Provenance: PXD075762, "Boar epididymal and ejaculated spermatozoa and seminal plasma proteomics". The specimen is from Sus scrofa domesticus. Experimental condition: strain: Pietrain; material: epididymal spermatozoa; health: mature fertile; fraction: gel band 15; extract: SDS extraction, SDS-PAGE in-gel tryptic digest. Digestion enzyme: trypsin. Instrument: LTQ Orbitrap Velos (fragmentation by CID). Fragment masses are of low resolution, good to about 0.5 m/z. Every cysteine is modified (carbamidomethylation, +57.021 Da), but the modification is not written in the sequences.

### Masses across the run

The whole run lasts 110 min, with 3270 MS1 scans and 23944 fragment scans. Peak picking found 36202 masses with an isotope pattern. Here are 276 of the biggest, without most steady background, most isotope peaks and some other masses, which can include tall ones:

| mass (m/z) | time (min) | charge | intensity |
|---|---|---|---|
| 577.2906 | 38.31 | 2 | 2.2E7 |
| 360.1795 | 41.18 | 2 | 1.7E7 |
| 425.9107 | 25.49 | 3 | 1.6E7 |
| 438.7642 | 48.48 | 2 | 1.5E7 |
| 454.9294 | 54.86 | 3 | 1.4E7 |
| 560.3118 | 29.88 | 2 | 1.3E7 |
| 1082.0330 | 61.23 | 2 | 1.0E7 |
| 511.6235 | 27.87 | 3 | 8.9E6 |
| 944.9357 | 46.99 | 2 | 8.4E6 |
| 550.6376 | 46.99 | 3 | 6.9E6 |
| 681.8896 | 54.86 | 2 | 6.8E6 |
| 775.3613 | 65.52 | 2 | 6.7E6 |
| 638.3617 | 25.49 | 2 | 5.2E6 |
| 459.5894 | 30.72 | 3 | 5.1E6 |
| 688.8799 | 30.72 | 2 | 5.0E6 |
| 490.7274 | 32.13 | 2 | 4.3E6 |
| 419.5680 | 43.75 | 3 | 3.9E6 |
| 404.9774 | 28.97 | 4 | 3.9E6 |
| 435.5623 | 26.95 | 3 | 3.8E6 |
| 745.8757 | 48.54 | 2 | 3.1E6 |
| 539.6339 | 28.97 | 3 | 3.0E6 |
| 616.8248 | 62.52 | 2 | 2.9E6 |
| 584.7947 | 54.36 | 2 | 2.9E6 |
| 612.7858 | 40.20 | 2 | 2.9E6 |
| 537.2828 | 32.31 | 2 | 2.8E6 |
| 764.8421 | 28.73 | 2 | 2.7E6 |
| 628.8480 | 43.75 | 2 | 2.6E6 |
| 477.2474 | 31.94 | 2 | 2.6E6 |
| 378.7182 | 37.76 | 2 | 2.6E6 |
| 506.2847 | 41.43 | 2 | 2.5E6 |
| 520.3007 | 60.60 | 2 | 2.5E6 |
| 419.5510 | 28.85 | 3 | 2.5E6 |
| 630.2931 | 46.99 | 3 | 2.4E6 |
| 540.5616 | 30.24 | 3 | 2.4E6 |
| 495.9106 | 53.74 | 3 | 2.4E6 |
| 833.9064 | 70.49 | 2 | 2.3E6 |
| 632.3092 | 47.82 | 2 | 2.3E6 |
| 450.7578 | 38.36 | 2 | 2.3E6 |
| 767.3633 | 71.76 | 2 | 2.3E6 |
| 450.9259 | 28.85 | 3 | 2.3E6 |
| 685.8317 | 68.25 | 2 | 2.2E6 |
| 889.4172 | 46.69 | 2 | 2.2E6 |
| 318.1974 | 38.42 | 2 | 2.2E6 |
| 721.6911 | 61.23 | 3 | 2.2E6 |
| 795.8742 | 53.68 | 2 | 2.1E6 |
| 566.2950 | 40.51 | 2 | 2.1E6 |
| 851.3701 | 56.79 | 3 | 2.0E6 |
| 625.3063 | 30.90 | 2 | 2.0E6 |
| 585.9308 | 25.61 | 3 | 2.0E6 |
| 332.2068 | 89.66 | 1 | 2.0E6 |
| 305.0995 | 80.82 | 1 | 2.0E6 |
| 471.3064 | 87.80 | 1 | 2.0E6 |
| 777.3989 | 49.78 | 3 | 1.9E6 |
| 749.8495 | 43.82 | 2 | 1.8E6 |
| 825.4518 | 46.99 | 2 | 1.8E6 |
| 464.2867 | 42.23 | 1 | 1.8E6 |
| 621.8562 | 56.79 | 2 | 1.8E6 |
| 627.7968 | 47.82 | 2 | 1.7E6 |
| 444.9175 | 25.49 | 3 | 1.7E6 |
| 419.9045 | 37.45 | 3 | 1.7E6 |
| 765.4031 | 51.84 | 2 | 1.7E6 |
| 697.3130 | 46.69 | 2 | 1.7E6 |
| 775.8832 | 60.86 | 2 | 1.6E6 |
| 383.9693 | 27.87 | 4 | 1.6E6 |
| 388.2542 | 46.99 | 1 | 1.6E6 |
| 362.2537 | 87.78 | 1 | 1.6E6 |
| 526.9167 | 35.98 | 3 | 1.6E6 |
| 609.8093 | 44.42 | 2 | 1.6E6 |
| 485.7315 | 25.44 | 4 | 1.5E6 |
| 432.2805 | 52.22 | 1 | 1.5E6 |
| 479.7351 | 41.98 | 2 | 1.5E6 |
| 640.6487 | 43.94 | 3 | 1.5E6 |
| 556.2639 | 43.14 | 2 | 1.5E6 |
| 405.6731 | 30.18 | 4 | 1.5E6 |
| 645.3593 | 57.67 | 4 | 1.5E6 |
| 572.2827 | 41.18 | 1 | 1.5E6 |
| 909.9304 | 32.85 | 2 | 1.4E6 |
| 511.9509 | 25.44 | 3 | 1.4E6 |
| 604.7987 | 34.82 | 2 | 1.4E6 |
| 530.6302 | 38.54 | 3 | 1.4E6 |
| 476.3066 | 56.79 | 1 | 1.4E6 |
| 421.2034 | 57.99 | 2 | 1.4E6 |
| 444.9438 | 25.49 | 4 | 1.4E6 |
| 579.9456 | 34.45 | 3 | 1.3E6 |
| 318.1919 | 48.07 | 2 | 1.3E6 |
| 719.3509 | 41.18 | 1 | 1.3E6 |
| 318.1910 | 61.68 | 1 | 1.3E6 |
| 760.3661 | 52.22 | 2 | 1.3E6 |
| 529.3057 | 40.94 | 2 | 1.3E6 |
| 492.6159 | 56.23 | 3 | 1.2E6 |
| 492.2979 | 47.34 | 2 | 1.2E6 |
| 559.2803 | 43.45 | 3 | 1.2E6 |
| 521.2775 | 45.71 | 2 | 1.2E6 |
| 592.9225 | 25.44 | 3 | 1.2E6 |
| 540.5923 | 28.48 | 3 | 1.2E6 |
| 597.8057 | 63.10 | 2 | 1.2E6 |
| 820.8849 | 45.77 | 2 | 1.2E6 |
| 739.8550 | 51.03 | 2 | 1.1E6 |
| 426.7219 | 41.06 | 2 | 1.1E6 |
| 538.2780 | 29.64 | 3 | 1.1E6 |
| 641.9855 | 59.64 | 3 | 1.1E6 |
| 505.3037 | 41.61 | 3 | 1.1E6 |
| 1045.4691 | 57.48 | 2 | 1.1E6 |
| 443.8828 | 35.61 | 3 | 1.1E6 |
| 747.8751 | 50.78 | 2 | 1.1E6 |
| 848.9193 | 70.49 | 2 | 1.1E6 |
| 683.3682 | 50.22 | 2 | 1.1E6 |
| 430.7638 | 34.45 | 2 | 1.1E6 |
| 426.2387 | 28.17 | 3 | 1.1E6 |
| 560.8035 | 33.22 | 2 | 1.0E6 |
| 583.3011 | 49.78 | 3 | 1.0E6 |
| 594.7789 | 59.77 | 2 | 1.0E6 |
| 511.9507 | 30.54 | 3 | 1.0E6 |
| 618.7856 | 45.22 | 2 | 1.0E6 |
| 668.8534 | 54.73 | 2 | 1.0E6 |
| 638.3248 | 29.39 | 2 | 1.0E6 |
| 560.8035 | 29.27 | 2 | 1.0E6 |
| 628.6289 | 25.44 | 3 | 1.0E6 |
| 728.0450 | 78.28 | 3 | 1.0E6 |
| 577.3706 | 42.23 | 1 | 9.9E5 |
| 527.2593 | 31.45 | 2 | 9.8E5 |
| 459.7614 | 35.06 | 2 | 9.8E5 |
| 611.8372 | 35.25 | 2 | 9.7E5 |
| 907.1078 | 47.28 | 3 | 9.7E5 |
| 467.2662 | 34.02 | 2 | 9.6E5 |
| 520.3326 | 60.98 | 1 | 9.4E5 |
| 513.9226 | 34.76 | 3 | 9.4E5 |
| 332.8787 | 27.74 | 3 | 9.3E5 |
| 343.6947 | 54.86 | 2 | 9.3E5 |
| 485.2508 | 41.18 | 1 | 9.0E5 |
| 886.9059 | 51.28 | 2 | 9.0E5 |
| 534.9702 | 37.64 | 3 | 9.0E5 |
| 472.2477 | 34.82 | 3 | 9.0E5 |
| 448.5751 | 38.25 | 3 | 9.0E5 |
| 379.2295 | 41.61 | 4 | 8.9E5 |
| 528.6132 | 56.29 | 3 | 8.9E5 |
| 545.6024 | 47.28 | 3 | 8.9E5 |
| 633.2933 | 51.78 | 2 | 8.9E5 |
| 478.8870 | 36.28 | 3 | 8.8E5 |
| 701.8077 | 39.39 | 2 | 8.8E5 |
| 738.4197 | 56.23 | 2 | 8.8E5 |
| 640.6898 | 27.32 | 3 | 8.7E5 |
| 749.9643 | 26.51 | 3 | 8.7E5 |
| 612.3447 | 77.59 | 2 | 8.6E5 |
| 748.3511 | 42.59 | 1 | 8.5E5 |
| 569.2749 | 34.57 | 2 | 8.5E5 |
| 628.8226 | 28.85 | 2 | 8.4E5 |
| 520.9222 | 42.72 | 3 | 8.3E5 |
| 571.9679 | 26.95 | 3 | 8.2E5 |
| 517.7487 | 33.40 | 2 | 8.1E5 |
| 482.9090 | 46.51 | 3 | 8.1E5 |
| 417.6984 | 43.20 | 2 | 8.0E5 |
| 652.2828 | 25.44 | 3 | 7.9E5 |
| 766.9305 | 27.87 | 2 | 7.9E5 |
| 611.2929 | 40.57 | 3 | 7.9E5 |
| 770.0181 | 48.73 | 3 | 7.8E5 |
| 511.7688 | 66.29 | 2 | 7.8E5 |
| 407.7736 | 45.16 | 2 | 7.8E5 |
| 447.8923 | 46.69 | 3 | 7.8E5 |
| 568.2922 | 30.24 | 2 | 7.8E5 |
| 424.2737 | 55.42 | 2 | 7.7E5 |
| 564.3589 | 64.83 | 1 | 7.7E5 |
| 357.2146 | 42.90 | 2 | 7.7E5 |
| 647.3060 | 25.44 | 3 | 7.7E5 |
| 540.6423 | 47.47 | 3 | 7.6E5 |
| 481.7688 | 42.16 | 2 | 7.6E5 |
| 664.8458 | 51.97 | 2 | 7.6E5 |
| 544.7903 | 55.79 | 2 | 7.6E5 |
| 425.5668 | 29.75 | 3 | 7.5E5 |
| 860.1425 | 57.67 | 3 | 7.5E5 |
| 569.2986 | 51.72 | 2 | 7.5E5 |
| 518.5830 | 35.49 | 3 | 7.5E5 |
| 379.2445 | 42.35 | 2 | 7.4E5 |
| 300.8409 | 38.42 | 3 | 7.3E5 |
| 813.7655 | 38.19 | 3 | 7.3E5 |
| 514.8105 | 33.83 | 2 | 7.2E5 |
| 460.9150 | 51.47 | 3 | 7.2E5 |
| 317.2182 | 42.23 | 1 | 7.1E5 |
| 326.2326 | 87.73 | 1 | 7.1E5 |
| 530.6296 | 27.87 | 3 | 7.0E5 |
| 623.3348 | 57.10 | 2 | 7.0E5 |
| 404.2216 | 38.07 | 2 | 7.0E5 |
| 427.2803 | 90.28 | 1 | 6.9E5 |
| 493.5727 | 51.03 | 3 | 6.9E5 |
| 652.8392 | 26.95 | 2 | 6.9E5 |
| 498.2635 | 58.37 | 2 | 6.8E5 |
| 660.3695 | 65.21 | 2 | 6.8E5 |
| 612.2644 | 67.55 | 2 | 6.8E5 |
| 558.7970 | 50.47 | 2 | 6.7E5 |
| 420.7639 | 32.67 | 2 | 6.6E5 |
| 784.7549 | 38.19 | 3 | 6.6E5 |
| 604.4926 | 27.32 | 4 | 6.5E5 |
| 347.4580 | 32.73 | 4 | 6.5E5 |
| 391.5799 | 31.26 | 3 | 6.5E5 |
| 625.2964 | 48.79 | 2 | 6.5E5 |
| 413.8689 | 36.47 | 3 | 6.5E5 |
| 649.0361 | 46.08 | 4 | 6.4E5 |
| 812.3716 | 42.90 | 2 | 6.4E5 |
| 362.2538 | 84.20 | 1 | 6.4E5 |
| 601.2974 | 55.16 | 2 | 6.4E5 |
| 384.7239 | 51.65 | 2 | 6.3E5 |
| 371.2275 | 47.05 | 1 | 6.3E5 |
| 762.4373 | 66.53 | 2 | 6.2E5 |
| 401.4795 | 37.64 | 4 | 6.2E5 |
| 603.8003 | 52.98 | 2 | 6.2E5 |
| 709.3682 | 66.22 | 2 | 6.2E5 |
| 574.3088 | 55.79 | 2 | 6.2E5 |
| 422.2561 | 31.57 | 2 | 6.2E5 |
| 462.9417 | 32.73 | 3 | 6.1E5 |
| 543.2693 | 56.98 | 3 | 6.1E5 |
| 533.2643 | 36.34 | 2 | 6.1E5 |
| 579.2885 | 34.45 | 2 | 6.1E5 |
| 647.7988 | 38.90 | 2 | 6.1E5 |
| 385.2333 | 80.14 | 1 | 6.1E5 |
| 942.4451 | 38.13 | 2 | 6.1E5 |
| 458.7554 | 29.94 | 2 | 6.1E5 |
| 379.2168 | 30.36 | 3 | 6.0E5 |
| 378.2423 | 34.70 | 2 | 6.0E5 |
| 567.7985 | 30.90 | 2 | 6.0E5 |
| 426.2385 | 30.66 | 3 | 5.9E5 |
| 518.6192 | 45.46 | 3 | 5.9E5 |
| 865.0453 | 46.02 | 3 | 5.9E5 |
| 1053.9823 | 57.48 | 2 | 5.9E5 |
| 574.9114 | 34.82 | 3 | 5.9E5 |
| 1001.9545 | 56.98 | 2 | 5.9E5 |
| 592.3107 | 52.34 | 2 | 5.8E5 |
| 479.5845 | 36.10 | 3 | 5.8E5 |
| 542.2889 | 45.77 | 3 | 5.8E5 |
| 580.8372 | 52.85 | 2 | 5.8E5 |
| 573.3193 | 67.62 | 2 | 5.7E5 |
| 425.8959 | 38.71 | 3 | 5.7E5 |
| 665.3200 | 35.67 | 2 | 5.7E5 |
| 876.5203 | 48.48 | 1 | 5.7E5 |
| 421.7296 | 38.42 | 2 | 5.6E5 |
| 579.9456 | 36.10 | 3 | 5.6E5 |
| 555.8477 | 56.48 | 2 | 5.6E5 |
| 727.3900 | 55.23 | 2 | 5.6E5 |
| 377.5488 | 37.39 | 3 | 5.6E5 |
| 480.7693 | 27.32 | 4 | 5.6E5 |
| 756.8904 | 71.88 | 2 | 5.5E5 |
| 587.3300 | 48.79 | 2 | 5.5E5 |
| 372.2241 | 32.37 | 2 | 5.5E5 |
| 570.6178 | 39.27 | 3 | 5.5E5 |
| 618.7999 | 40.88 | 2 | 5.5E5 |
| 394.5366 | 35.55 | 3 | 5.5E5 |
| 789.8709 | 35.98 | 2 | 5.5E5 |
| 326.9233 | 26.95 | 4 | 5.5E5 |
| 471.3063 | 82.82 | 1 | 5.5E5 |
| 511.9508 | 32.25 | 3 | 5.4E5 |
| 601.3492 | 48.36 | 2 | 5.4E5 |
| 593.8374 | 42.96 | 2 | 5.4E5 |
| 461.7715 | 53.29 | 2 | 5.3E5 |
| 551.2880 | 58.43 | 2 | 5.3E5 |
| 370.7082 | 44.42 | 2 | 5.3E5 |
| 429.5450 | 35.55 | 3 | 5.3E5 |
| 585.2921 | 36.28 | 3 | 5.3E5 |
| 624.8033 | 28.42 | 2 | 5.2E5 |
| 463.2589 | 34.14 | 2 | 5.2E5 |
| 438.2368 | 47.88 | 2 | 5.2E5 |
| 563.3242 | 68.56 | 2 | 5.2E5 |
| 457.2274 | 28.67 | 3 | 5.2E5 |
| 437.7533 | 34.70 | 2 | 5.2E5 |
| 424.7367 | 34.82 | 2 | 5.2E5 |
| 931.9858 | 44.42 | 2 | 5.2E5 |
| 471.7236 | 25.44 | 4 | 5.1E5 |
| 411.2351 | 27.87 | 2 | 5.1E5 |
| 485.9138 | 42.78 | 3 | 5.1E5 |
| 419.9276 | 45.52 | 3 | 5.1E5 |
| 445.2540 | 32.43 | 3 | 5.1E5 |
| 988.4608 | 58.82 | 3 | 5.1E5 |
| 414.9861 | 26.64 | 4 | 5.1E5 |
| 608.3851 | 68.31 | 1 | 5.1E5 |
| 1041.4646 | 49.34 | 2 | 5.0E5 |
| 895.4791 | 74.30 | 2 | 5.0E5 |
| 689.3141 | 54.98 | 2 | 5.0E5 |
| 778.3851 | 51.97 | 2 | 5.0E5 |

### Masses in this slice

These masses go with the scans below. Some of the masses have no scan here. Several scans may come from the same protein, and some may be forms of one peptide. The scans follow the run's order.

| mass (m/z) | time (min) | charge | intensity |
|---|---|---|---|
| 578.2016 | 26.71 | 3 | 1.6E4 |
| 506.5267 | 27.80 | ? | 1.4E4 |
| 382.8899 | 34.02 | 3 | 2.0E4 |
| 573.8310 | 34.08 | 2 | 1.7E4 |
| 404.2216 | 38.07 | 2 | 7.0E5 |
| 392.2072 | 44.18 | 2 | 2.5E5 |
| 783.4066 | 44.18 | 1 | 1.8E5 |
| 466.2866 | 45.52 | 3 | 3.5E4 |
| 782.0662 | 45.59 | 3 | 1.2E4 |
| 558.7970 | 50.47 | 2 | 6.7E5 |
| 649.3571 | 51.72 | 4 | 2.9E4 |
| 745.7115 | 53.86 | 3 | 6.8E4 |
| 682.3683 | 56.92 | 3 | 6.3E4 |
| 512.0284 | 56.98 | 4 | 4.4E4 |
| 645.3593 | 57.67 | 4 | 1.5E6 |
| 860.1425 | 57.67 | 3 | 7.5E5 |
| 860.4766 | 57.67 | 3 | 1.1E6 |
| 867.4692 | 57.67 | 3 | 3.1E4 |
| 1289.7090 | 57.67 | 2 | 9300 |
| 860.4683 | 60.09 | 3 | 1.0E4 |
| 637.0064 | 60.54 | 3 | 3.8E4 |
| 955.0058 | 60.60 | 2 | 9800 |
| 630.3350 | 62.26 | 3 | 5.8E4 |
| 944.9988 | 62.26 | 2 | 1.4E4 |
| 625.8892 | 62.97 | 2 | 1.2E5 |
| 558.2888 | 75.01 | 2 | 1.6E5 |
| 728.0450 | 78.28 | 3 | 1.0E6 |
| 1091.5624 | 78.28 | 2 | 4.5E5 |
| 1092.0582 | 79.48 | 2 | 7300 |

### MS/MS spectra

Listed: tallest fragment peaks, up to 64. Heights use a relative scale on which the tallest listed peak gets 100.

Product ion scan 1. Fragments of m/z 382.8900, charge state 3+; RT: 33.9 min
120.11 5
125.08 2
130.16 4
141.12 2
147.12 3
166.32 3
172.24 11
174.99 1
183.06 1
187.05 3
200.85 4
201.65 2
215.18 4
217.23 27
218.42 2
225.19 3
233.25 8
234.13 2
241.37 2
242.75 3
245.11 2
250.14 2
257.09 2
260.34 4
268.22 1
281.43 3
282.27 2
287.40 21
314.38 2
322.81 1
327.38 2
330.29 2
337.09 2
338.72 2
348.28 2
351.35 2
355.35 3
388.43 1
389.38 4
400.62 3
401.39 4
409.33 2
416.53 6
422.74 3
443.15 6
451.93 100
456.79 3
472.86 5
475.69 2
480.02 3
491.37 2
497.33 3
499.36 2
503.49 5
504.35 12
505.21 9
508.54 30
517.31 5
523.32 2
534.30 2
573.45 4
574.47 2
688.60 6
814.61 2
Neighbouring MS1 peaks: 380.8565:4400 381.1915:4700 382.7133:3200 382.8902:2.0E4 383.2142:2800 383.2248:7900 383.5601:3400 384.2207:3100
Ion assignments: 147.12 y1+, 260.34 y2+, 573.45 y5+, 287.40 y5++, 688.60 y6+, 401.39 y7++, 451.93 y8++, 508.54 y9++, 245.11 b2+, 130.16 y1-NH3+, 217.23 a2+
Proposed sequence: MITIDGKQIK
Estimated probability: 99%

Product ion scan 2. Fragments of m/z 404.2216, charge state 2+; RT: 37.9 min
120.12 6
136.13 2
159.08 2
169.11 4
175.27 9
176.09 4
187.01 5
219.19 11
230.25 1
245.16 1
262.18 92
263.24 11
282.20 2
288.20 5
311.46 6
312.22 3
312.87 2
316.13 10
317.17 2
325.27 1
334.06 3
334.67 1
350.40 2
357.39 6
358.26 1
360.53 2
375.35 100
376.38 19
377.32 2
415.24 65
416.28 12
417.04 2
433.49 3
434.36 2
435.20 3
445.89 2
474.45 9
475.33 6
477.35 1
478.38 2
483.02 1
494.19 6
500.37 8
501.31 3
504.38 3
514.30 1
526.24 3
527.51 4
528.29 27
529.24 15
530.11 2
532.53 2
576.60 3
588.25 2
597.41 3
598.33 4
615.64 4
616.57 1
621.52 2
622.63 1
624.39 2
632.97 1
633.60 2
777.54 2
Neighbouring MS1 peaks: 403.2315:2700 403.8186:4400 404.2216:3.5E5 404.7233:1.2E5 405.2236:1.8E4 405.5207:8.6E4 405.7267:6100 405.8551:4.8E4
Ion assignments: 175.27 y1+, 262.18 y2+, 375.35 y3+, 474.45 y4+, 311.46 y5++, 433.49 b4+, 357.39 y3-H2O+, 169.11 b2-H2O+, 316.13 b3-H2O+, 415.24 b4-H2O+, 528.29 b5-H2O+, 159.08 a2+, 120.12 imm F, 376.38 y3+ isotope, 416.28 b4-H2O+ isotope
Proposed sequence: EGFVLSR
Estimated probability: 99%

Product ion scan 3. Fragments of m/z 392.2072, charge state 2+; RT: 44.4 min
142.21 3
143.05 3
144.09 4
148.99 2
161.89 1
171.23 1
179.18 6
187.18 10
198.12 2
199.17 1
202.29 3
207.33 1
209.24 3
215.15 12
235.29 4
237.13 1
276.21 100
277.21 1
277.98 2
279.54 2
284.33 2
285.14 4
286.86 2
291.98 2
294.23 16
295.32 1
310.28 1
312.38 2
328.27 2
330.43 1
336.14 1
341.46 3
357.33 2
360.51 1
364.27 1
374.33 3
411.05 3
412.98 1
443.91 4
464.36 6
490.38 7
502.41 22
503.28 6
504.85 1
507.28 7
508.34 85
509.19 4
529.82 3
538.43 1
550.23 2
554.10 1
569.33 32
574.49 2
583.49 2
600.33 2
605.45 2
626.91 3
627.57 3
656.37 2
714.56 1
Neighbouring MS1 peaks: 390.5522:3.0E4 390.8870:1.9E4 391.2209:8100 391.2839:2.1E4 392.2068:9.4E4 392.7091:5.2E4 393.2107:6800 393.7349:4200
Ion assignments: 179.18 y1+, 276.21 y2+, 569.33 y5+, 215.15 b2+, 508.34 b5+, 294.23 b3-H2O+, 490.38 b5-H2O+, 187.18 a2+, 284.33 a3+, 509.19 b5+ isotope
Proposed sequence: ITPPVPC
Estimated probability: 85%

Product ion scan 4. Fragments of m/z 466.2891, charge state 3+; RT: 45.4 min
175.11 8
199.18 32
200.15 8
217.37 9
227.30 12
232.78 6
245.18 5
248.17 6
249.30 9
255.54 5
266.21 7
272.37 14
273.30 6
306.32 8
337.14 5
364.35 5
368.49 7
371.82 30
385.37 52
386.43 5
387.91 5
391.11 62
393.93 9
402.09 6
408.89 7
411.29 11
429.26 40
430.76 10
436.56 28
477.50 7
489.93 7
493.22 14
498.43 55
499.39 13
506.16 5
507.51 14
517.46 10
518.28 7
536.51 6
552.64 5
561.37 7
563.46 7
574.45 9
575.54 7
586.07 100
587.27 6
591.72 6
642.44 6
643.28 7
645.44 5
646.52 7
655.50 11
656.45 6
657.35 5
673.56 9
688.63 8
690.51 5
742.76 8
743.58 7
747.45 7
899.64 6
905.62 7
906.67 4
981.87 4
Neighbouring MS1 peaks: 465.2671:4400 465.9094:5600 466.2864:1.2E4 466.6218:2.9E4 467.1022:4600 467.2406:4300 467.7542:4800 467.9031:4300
Ion assignments: 175.11 y1+, 272.37 y2+, 385.37 y3+, 498.43 y4+, 645.44 y5+, 371.82 y6++, 905.62 y7+, 517.46 y8++, 586.07 y9++, 391.11 y9+++, 642.44 y10++, 227.30 b2+, 364.35 b3+, 655.50 b5+, 899.64 b7+, 563.46 b9++, 199.18 a2+, 386.43 y3+ isotope, 499.39 y4+ isotope, 656.45 b5+ isotope, 906.67 y7+ isotope
Proposed sequence: LLHKYPFILPR
Estimated probability: 99%

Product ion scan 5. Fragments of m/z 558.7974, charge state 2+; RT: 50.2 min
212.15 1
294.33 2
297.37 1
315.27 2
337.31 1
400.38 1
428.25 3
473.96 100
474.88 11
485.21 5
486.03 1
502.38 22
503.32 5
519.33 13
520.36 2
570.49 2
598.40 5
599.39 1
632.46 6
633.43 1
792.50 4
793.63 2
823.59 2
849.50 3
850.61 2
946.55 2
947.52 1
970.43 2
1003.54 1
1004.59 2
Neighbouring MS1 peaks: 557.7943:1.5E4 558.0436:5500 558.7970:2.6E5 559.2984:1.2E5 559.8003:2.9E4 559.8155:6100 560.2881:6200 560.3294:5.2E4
Ion assignments: 519.33 y4+, 632.46 y5+, 792.50 y6+, 849.50 y7+, 473.96 y8++, 485.21 b5+, 598.40 b6+, 502.38 y4-NH3+ or y9++, 486.03 b5+ isotope, 520.36 y4+ isotope, 599.39 b6+ isotope, 633.43 y5+ isotope, 793.63 y6+ isotope
Proposed sequence: IGPGCLPQFK
Estimated probability: 99%

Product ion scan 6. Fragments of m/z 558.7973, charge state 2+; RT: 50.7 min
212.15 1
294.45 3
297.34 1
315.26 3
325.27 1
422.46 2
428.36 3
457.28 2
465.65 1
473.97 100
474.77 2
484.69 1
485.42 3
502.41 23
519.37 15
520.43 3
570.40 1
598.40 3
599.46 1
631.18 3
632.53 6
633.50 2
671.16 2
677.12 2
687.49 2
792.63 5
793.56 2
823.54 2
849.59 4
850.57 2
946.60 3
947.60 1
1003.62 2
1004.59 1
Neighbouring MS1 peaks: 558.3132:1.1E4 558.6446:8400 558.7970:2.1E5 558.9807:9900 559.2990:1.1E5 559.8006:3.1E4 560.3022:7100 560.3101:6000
The same precursor as scan 5 and at about the same time. Recurring here: that scan's b5+, b6+, y4+, y5+, y6+, y7+ and y8++.
Ion assignments: 294.45 y2+, 519.37 y4+, 632.53 y5+, 792.63 y6+, 849.59 y7+, 946.60 y8+, 473.97 y8++, 1003.62 y9+, 485.42 b5+, 598.40 b6+, 823.54 b8+, 502.41 y4-NH3+ or y9++, 520.43 y4+ isotope, 599.46 b6+ isotope, 633.50 y5+ isotope, 793.56 y6+ isotope, 850.57 y7+ isotope, 947.60 y8+ isotope, 1004.59 y9+ isotope
Proposed sequence: IGPGCLPQFK
Estimated probability: 99%

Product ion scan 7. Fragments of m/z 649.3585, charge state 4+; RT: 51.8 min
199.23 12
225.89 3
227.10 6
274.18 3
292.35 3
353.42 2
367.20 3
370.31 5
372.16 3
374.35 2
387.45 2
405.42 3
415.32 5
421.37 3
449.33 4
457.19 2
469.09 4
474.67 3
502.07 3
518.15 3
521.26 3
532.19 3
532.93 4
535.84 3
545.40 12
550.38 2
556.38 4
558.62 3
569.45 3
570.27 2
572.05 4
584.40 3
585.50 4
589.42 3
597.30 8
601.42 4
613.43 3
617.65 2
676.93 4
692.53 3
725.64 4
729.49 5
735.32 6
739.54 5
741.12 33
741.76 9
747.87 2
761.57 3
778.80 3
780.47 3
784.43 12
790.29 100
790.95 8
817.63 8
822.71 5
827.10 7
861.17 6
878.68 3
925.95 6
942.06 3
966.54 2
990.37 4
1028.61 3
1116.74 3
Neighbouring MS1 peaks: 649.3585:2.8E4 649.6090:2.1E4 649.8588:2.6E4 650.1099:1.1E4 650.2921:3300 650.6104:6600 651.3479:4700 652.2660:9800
Ion assignments: 545.40 y4+, 739.54 y6+, 966.54 y8+, 725.64 y13++, 741.12 y20+++, 790.29 y21+++, 227.10 b2+, 374.35 b3+, 817.63 y14-H2O++, 784.43 y21-H2O+++, 199.23 a2+
Proposed sequence: LIFGANEVVW[Oxidation]GSNKPVKPPLQER
Estimated probability: 60%

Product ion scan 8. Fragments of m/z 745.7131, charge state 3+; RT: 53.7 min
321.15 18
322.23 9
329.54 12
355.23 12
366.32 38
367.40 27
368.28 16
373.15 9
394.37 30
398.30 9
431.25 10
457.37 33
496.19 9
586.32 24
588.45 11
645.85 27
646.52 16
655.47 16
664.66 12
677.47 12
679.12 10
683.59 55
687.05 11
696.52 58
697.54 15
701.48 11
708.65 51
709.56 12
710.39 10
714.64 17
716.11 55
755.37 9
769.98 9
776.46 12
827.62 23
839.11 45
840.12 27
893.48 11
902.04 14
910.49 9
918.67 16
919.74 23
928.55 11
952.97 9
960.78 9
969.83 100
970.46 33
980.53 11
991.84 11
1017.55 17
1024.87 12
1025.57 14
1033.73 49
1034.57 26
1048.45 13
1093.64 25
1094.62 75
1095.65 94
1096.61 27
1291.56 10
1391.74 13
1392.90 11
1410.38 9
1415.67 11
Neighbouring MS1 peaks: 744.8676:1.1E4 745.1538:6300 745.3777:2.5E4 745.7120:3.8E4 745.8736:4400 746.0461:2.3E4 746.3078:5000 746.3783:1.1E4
Ion assignments: 457.37 y4+, 586.32 y5+, 714.64 y6+, 827.62 y7+, 645.85 y11++, 431.25 y11+++, 1391.74 y12+, 696.52 y12++, 839.11 y14++, 969.83 y16++, 1033.73 y17++, 398.30 b4+, 1392.90 y12+ isotope
Proposed sequence: APQTCWVTGWGYLKEKGPR selected as M+1
Estimated probability: 99%

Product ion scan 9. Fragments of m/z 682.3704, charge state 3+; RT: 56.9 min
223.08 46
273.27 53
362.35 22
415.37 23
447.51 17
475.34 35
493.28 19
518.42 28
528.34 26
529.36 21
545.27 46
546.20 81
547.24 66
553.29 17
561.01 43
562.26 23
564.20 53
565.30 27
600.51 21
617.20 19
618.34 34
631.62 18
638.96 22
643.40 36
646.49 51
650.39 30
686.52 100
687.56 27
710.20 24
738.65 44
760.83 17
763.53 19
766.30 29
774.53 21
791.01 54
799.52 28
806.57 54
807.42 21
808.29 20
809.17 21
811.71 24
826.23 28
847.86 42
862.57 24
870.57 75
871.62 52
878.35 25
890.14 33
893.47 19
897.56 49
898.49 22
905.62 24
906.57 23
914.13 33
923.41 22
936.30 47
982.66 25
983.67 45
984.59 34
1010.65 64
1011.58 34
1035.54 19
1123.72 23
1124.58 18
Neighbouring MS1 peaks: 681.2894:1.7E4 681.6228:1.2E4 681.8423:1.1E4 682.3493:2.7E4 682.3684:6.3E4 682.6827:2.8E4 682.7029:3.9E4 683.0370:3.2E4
Ion assignments: 545.27 y4+, 273.27 y4++, 1035.54 y8+, 518.42 y8++, 638.96 y11++, 710.20 y13++, 738.65 y14++, 897.56 b9+, 1010.65 b10+, 1123.72 b11+, 936.30 b17++, 415.37 y3-NH3+, 528.34 y4-NH3+, 905.62 y7-NH3+, 223.08 a2+, 553.29 b4-NH3+ or b11-H2O++, 898.49 b9+ isotope, 1011.58 b10+ isotope, 1124.58 b11+ isotope
Proposed sequence: SYYRGAAGALLVYDITRR
Estimated probability: 99%

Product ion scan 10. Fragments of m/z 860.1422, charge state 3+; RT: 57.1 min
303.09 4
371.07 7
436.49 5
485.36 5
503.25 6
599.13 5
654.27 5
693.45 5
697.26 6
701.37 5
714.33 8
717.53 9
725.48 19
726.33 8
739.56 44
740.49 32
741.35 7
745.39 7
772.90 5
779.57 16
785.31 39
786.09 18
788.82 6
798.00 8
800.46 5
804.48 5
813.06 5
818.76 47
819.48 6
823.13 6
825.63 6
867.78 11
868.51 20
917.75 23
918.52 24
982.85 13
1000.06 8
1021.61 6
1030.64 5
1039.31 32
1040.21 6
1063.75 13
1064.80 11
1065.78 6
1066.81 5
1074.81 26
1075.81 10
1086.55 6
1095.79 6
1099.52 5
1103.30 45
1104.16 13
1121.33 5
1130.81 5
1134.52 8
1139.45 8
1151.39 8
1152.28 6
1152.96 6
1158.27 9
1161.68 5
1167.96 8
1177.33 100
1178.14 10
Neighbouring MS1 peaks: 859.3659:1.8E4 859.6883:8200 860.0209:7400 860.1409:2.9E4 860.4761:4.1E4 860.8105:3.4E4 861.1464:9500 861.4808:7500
Ion assignments: 739.56 y6+, 867.78 y7+, 1063.75 y9+, 697.26 y12++, 725.48 y13++, 818.76 y14++, 917.75 y16++, 1039.31 y18++, 1103.30 y20++, 745.39 b7+, 1064.80 y9+ isotope
Proposed sequence: LIFGANEVVWGSNKPVKPPLQER
Estimated probability: 90%

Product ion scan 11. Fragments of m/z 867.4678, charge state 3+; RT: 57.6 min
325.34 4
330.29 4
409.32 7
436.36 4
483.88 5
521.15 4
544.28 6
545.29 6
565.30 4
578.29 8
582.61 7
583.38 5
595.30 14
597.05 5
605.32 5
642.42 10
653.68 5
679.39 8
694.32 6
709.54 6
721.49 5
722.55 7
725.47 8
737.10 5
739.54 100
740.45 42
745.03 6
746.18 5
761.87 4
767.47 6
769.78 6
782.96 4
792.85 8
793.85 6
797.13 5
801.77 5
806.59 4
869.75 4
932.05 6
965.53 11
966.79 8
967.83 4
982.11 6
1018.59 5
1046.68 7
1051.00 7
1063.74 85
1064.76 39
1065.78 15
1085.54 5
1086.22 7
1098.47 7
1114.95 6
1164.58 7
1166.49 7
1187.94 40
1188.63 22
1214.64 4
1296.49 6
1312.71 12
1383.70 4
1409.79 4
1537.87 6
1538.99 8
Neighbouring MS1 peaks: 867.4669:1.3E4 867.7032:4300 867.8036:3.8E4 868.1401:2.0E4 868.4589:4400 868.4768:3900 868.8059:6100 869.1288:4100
Compared with scan 10, the neutral mass is about 21.98 Da heavier. The peaks in common include scan 10's y6+, y9+ and y13++. Moved by the same mass: scan 10's b7+ to 767.47.
Ion assignments: 642.42 y5+, 739.54 y6+, 966.79 y8+, 1063.74 y9+, 725.47 y13++, 1187.94 y21++, 767.47 b7+, 965.53 b9+, 1409.79 b13+, 1537.87 b14+, 721.49 y6-H2O+, 722.55 y6-NH3+, 1046.68 y9-NH3+, 740.45 y6+ isotope, 967.83 y8+ isotope, 1064.76 y9+ isotope
Proposed sequence: LIFGANEVVWGSNKPVKPPLQER with a sodium ion in place of a proton (+21.982 Da); the site is not settled
Estimated probability: 90%

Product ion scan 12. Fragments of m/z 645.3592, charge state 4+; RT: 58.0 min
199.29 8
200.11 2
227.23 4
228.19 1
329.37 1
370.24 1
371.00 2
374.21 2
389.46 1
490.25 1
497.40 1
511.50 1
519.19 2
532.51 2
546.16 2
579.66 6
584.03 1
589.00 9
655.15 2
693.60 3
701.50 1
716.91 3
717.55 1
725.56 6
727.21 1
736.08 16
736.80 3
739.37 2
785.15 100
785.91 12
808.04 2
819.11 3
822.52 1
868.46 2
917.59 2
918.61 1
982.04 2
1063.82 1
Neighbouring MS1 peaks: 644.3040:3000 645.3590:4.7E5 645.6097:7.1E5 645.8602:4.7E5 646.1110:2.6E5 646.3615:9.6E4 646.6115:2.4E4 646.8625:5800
Ion assignments: 739.37 y6+, 532.51 y9++, 725.56 y13++, 546.16 y14+++, 655.15 y17+++, 736.08 y20+++, 785.15 y21+++, 227.23 b2+, 199.29 a2+
Proposed sequence: LIFGANEVVWGSNKPVKPPLQER
Estimated probability: 99%

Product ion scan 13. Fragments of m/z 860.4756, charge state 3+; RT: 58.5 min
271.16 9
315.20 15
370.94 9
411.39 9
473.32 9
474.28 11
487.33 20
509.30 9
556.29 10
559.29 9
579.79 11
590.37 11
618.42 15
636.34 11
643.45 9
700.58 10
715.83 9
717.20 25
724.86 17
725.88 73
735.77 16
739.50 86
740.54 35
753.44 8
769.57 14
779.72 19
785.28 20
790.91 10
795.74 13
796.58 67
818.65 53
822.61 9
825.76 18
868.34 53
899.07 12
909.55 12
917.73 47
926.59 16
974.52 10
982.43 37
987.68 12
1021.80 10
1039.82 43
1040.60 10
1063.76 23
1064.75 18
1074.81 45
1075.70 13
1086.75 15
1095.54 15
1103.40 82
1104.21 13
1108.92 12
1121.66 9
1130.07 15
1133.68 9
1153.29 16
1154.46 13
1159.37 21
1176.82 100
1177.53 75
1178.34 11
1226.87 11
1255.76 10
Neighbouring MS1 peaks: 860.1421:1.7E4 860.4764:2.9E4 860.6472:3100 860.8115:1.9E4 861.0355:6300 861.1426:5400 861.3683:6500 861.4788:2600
Ion assignments: 739.50 y6+, 1063.76 y9+, 725.88 y13++, 818.65 y14++, 868.34 y15++, 917.73 y16++, 982.43 y17++, 1074.81 y19++, 1103.40 y20++, 1176.82 y21++, 822.61 y22+++, 926.59 b9-NH3+, 740.54 y6+ isotope, 1064.75 y9+ isotope
Proposed sequence: LIFGANEVVWGSNKPVKPPLQER selected as M+1
Estimated probability: 35%
Could also be: LIFGANEVVWGSN[Deamidated]KPVKPPLQER 30%; LIFGANEVVWGSNKPVKPPLQ[Deamidated]ER 15%

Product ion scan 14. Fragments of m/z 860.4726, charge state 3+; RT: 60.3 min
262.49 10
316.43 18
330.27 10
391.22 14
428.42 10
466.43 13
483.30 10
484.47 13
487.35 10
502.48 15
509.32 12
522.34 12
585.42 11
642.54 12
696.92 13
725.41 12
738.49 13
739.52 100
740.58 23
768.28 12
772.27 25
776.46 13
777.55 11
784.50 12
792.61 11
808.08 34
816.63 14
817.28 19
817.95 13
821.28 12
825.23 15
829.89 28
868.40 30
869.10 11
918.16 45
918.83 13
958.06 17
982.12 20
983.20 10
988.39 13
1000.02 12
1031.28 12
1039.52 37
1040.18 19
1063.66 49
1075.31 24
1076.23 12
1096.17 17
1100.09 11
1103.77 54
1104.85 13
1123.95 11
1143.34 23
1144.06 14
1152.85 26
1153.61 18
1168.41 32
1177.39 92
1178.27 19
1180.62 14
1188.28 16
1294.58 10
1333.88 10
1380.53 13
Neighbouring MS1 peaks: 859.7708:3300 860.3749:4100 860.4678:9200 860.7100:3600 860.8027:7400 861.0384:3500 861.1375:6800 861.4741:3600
Compared with scan 10, the neutral mass is about 0.99 Da heavier. The peaks in common include that scan's y6+, y9+, y12++, y13++, y18++ and y20++.
Ion assignments: 642.54 y5+, 739.52 y6+, 1063.66 y9+, 696.92 y12++, 725.41 y13++, 868.40 y15++, 982.12 y17++, 1039.52 y18++, 1075.31 y19++, 1103.77 y20++, 1177.39 y21++, 502.48 b5+, 585.42 b11-H2O++, 740.58 y6+ isotope
Proposed sequence: LIFGAN[Deamidated]EVVWGSNKPVKPPLQER
Estimated probability: 50%
Could also be: LIFGANEVVWGSN[Deamidated]KPVKPPLQER 30%
The fragments leave the site open.

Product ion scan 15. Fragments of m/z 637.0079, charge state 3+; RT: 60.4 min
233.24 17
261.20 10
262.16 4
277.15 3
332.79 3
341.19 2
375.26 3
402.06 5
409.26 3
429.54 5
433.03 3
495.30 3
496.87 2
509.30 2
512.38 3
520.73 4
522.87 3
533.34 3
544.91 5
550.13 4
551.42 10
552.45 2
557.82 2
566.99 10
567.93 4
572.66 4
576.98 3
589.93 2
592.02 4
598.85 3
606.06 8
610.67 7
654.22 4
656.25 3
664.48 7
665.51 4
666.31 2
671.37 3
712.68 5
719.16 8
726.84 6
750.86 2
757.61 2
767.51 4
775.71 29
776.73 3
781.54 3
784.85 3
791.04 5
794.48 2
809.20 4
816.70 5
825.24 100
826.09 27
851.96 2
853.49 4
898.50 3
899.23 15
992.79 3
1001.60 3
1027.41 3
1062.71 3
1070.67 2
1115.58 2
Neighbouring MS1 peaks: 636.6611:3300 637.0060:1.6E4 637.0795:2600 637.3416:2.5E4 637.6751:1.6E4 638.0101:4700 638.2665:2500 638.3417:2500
Ion assignments: 551.42 y4+, 664.48 y5+, 1062.71 y8+, 775.71 y12++, 825.24 y13++, 898.50 y14++, 261.20 b2+, 566.99 b9++, 233.24 a2+, 552.45 y4+ isotope, 665.51 y5+ isotope
Proposed sequence: LFVNEEDREILYQIK
Estimated probability: 99%

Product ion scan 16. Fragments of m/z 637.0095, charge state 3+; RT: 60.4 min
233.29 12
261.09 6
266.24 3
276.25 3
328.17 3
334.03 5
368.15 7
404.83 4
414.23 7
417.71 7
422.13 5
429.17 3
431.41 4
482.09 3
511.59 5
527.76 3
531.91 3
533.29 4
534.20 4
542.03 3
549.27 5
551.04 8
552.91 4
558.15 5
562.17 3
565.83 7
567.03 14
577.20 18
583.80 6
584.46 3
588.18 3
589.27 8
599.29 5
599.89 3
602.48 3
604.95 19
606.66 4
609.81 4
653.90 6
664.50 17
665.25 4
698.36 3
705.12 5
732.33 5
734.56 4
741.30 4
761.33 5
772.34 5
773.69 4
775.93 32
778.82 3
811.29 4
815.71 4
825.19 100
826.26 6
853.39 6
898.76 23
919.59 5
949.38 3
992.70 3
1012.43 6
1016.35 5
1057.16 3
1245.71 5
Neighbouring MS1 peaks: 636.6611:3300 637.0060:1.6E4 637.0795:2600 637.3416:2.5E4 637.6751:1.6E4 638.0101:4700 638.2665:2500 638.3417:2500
The same precursor as scan 15 and at about the same time. The peaks in common include scan 15's b2+, b9++, y5+ and y14++.
Ion assignments: 664.50 y5+, 531.91 y8++, 589.27 y9++, 653.90 y10++, 898.76 y14++, 261.09 b2+, 732.33 b6+, 567.03 b9++, 1245.71 b10+, 761.33 b12++, 533.29 y4-H2O+, 233.29 a2+, 825.19 y13++ or b13++
Proposed sequence: LFVNEEDREILYQIK
Estimated probability: 99%

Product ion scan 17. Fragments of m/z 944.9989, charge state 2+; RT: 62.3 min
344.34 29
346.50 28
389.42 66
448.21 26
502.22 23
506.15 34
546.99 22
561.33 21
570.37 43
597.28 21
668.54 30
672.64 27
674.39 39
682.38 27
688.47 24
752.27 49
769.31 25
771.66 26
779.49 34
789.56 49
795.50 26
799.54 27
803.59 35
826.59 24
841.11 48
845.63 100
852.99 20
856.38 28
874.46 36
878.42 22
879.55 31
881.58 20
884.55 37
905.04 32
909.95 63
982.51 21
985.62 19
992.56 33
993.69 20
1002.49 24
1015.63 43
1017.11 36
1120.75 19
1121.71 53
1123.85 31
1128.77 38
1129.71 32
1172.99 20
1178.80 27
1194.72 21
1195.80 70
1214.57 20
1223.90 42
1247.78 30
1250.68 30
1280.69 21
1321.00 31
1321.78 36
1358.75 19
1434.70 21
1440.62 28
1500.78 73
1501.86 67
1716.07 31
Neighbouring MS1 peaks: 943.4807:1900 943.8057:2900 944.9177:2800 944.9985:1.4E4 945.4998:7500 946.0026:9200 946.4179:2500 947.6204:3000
Against scan 9, this peptide measures about 156.11 Da lighter. The peaks in common include that scan's b11+. Shifted by that mass: that scan's y4+ to 389.42 (y3+ here), y8+ to 879.55 (y7+ here).
Ion assignments: 389.42 y3+, 879.55 y7+, 992.56 y8+, 1120.75 y10+, 570.37 b4+, 769.31 b7+, 826.59 b8+, 1123.85 b11+, 1500.78 b14+, 982.51 a10+, 1194.72 a12+, 993.69 y8+ isotope, 1501.86 b14+ isotope
Proposed sequence: SYYRGAAGALLVYDITR
Estimated probability: 90%

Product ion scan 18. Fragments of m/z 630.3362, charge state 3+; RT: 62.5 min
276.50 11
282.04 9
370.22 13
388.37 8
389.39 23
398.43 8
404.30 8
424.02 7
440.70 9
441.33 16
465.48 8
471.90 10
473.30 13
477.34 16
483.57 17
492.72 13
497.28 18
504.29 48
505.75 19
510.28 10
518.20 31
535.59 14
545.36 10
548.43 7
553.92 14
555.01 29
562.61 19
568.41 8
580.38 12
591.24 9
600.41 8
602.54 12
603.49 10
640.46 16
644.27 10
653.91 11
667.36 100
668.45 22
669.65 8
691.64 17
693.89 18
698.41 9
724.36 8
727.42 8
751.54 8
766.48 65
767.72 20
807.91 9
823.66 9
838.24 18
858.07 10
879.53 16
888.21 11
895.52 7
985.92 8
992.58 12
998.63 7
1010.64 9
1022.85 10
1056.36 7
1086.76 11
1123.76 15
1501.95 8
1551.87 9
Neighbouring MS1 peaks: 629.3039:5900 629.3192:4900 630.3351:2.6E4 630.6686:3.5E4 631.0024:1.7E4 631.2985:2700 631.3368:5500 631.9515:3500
Same neutral mass as scan 17, at another charge and at about the same time. Shared peaks include that scan's b11+, y3+, y7+ and y8+.
Ion assignments: 389.39 y3+, 504.29 y4+, 667.36 y5+, 766.48 y6+, 879.53 y7+, 992.58 y8+, 492.72 y14+++, 698.41 b6+, 1010.64 b10+, 505.75 b10++, 1123.76 b11+, 562.61 b11++, 807.91 b15++, 858.07 b16++, 668.45 y5+ isotope
Proposed sequence: SYYRGAAGALLVYDITR
Estimated probability: 99%

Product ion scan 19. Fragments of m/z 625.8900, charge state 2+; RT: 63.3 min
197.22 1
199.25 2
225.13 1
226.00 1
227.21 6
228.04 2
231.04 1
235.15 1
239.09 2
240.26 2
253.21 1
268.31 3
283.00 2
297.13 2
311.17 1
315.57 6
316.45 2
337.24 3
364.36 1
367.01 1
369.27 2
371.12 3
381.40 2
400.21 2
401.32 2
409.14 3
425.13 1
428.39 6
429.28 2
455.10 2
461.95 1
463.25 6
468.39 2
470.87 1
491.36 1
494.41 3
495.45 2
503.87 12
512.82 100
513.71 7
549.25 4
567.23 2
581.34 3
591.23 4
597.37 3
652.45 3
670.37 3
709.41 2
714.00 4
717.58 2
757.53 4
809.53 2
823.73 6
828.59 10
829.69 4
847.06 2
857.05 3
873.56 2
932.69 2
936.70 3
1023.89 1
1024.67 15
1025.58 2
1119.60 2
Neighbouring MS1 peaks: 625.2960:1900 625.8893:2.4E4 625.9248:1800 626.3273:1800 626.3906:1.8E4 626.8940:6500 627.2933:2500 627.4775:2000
Ion assignments: 428.39 y4+, 670.37 y6+, 757.53 y7+, 828.59 y8+, 1024.67 y10+, 512.82 y10++, 227.21 b2+, 494.41 b5+, 581.34 b6+, 936.70 b9+, 652.45 y6-H2O+, 503.87 y10-H2O++, 429.28 y4+ isotope, 829.69 y8+ isotope, 1025.58 y10+ isotope
Proposed sequence: LLPVASIELPAK
Estimated probability: 99%

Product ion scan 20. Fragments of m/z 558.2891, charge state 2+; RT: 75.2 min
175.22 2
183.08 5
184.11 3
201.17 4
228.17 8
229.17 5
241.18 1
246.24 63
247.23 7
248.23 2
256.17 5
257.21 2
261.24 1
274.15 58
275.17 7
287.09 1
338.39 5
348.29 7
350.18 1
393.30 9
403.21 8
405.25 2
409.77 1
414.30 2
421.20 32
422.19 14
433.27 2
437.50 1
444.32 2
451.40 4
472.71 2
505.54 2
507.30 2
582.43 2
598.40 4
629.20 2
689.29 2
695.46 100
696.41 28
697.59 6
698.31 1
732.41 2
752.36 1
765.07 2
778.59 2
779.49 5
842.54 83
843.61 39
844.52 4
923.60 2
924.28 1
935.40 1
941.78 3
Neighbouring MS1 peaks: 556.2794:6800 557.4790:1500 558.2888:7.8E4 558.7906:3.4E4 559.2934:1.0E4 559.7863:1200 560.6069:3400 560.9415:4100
Ion assignments: 175.22 y1+, 338.39 y2+, 451.40 y3+, 598.40 y4+, 695.46 y5+, 348.29 y5++, 842.54 y6+, 274.15 b2+, 421.20 b3+, 433.27 y3-H2O+, 256.17 b2-H2O+, 403.21 b3-H2O+, 246.24 a2+, 393.30 a3+, 696.41 y5+ isotope, 843.61 y6+ isotope
Proposed sequence: CIFPFLYR
Estimated probability: 99%

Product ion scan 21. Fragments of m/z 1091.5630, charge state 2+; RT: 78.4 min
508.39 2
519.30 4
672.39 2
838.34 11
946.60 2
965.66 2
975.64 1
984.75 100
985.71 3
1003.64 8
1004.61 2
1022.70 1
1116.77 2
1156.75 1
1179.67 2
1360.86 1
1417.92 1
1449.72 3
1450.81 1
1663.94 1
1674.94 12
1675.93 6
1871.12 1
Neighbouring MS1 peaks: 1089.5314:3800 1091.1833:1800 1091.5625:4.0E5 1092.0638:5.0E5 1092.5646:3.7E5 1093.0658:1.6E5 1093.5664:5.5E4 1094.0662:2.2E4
Compared with scan 6, this peptide measures about 1065.53 Da heavier. Shared peaks include scan 6's y4+, y8+ and y9+. Shifted by that mass: scan 6's b6+ to 1663.94 (b16+ here).
Ion assignments: 519.30 y4+, 946.60 y8+, 1003.64 y9+, 1360.86 y12+, 1674.94 y15+, 838.34 y15++, 984.75 y18++, 508.39 b5+, 1179.67 b11+, 1663.94 b16+, 1004.61 y9+ isotope, 1675.93 y15+ isotope
Proposed sequence: ITPPVPCGPFIGPGCLPQFK
Estimated probability: 90%

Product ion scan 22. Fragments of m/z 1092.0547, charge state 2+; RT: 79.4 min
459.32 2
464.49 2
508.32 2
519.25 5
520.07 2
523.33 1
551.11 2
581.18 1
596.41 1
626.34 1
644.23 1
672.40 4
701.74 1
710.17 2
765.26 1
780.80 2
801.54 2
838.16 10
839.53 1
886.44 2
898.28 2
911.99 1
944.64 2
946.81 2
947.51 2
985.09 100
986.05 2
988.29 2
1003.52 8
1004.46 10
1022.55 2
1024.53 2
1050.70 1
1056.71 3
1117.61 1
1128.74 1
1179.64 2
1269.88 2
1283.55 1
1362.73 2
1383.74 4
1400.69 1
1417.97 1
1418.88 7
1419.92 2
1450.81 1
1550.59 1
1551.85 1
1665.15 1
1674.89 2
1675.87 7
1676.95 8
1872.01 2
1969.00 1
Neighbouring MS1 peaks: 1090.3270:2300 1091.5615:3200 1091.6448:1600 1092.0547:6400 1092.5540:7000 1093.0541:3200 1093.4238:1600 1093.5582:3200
Ion assignments: 1004.46 y9+, 1418.88 y13+, 1675.87 y15+, 838.16 y15++, 985.09 y18++, 1179.64 b11+, 1419.92 y13+ isotope, 1676.95 y15+ isotope
Proposed sequence: ITPPVPCGPFIGPGCLPQ[Deamidated]FK
Estimated probability: 50%

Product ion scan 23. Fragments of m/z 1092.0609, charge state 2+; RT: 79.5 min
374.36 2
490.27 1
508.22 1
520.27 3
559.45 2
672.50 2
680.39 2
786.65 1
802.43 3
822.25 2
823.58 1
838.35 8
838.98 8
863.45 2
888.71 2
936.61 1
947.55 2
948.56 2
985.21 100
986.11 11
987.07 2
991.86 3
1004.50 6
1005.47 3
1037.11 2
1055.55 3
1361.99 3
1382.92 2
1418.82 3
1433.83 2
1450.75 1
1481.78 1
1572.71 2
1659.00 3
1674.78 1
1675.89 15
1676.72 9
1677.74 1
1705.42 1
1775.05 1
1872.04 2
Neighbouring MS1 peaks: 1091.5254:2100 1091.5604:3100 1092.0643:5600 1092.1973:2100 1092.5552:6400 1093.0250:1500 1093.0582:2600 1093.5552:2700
Ion assignments: 520.27 y4+, 947.55 y8+, 1004.50 y9+, 1418.82 y13+, 1675.89 y15+, 838.35 y15++, 985.21 y18++, 1659.00 y15-NH3+, 1005.47 y9+ isotope, 1676.72 y15+ isotope
Proposed sequence: ITPPVPCGPFIGPGCLPQ[Deamidated]FK
Estimated probability: 95%

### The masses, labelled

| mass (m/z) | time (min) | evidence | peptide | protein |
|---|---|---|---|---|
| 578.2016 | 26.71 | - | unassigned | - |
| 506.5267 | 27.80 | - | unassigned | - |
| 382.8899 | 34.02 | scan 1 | MITIDGKQIK | RAB2A |
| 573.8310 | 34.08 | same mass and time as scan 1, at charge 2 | MITIDGKQIK | RAB2A |
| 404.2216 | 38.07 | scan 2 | EGFVLSR | Fibronectin type-II domain-containing protein (A0A8W4FFK4) |
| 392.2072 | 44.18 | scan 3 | ITPPVPC | ACR |
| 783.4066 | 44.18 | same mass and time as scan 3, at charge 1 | ITPPVPC | ACR |
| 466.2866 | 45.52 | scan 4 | LLHKYPFILPR | Malignant T-cell-amplified sequence (A0A8D0PD46) |
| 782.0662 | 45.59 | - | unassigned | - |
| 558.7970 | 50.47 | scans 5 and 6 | IGPGCLPQFK | ACR |
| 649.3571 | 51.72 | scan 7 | LIFGANEVVW[Oxidation]GSNKPVKPPLQER (uncertain) | ACR, if the peptide is right |
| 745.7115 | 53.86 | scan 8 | APQTCWVTGWGYLKEKGPR selected as M+1 | ACR |
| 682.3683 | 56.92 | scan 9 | SYYRGAAGALLVYDITRR | RAB2A |
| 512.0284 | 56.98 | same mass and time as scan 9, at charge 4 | SYYRGAAGALLVYDITRR | RAB2A |
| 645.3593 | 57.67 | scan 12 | LIFGANEVVWGSNKPVKPPLQER | ACR |
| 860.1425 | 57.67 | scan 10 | LIFGANEVVWGSNKPVKPPLQER | ACR |
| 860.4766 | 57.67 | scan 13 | LIFGANEVVWGSNKPVKPPLQER selected as M+1 (modification uncertain) | ACR |
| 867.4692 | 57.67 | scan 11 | LIFGANEVVWGSNKPVKPPLQER + a sodium ion in place of a proton (+21.982 Da) (site open) | ACR |
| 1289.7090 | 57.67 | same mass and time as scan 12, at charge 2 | LIFGANEVVWGSNKPVKPPLQER | ACR |
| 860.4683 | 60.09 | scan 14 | LIFGAN[Deamidated]EVVWGSNKPVKPPLQER (uncertain) | ACR, if the peptide is right |
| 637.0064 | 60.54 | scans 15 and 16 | LFVNEEDREILYQIK | SPACA7 |
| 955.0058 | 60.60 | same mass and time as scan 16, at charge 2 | LFVNEEDREILYQIK | SPACA7 |
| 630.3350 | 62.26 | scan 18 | SYYRGAAGALLVYDITR | RAB2A |
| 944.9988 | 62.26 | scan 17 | SYYRGAAGALLVYDITR | RAB2A |
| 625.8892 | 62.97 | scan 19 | LLPVASIELPAK | SPACA7 |
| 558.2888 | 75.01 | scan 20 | CIFPFLYR | Fibronectin type-II domain-containing protein (A0A8W4FFK4) |
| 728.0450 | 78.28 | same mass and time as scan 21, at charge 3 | ITPPVPCGPFIGPGCLPQFK | ACR |
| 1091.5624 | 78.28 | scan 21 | ITPPVPCGPFIGPGCLPQFK | ACR |
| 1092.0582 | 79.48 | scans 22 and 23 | ITPPVPCGPFIGPGCLPQ[Deamidated]FK | ACR |

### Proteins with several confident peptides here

- Scans 1, 9, 17 and 18: 3 peptides of RAB2A, member RAS oncogene family (RAB2A, A0A0B8RSC2). These scans cover residues 47-56 and 74-91 of its 212 residues.
- Scans 2 and 20: 2 peptides of Fibronectin type-II domain-containing protein (A0A8W4FFK4). These scans cover residues 79-86 and 96-102 of its 124 residues.
- Scans 3, 5, 6, 8, 10, 11, 12, 13, 21 and 23: 5 peptides of Acrosin (ACR, P08001). These scans cover residues 99-121, 146-165 and 171-189 of its 415 residues. Scans 7, 14 and 22 may belong here too.
- Scans 15, 16 and 19: 2 peptides of Sperm acrosome associated 7 (SPACA7, A0A287AFA6). These scans cover residues 190-201 and 295-309 of its 353 residues.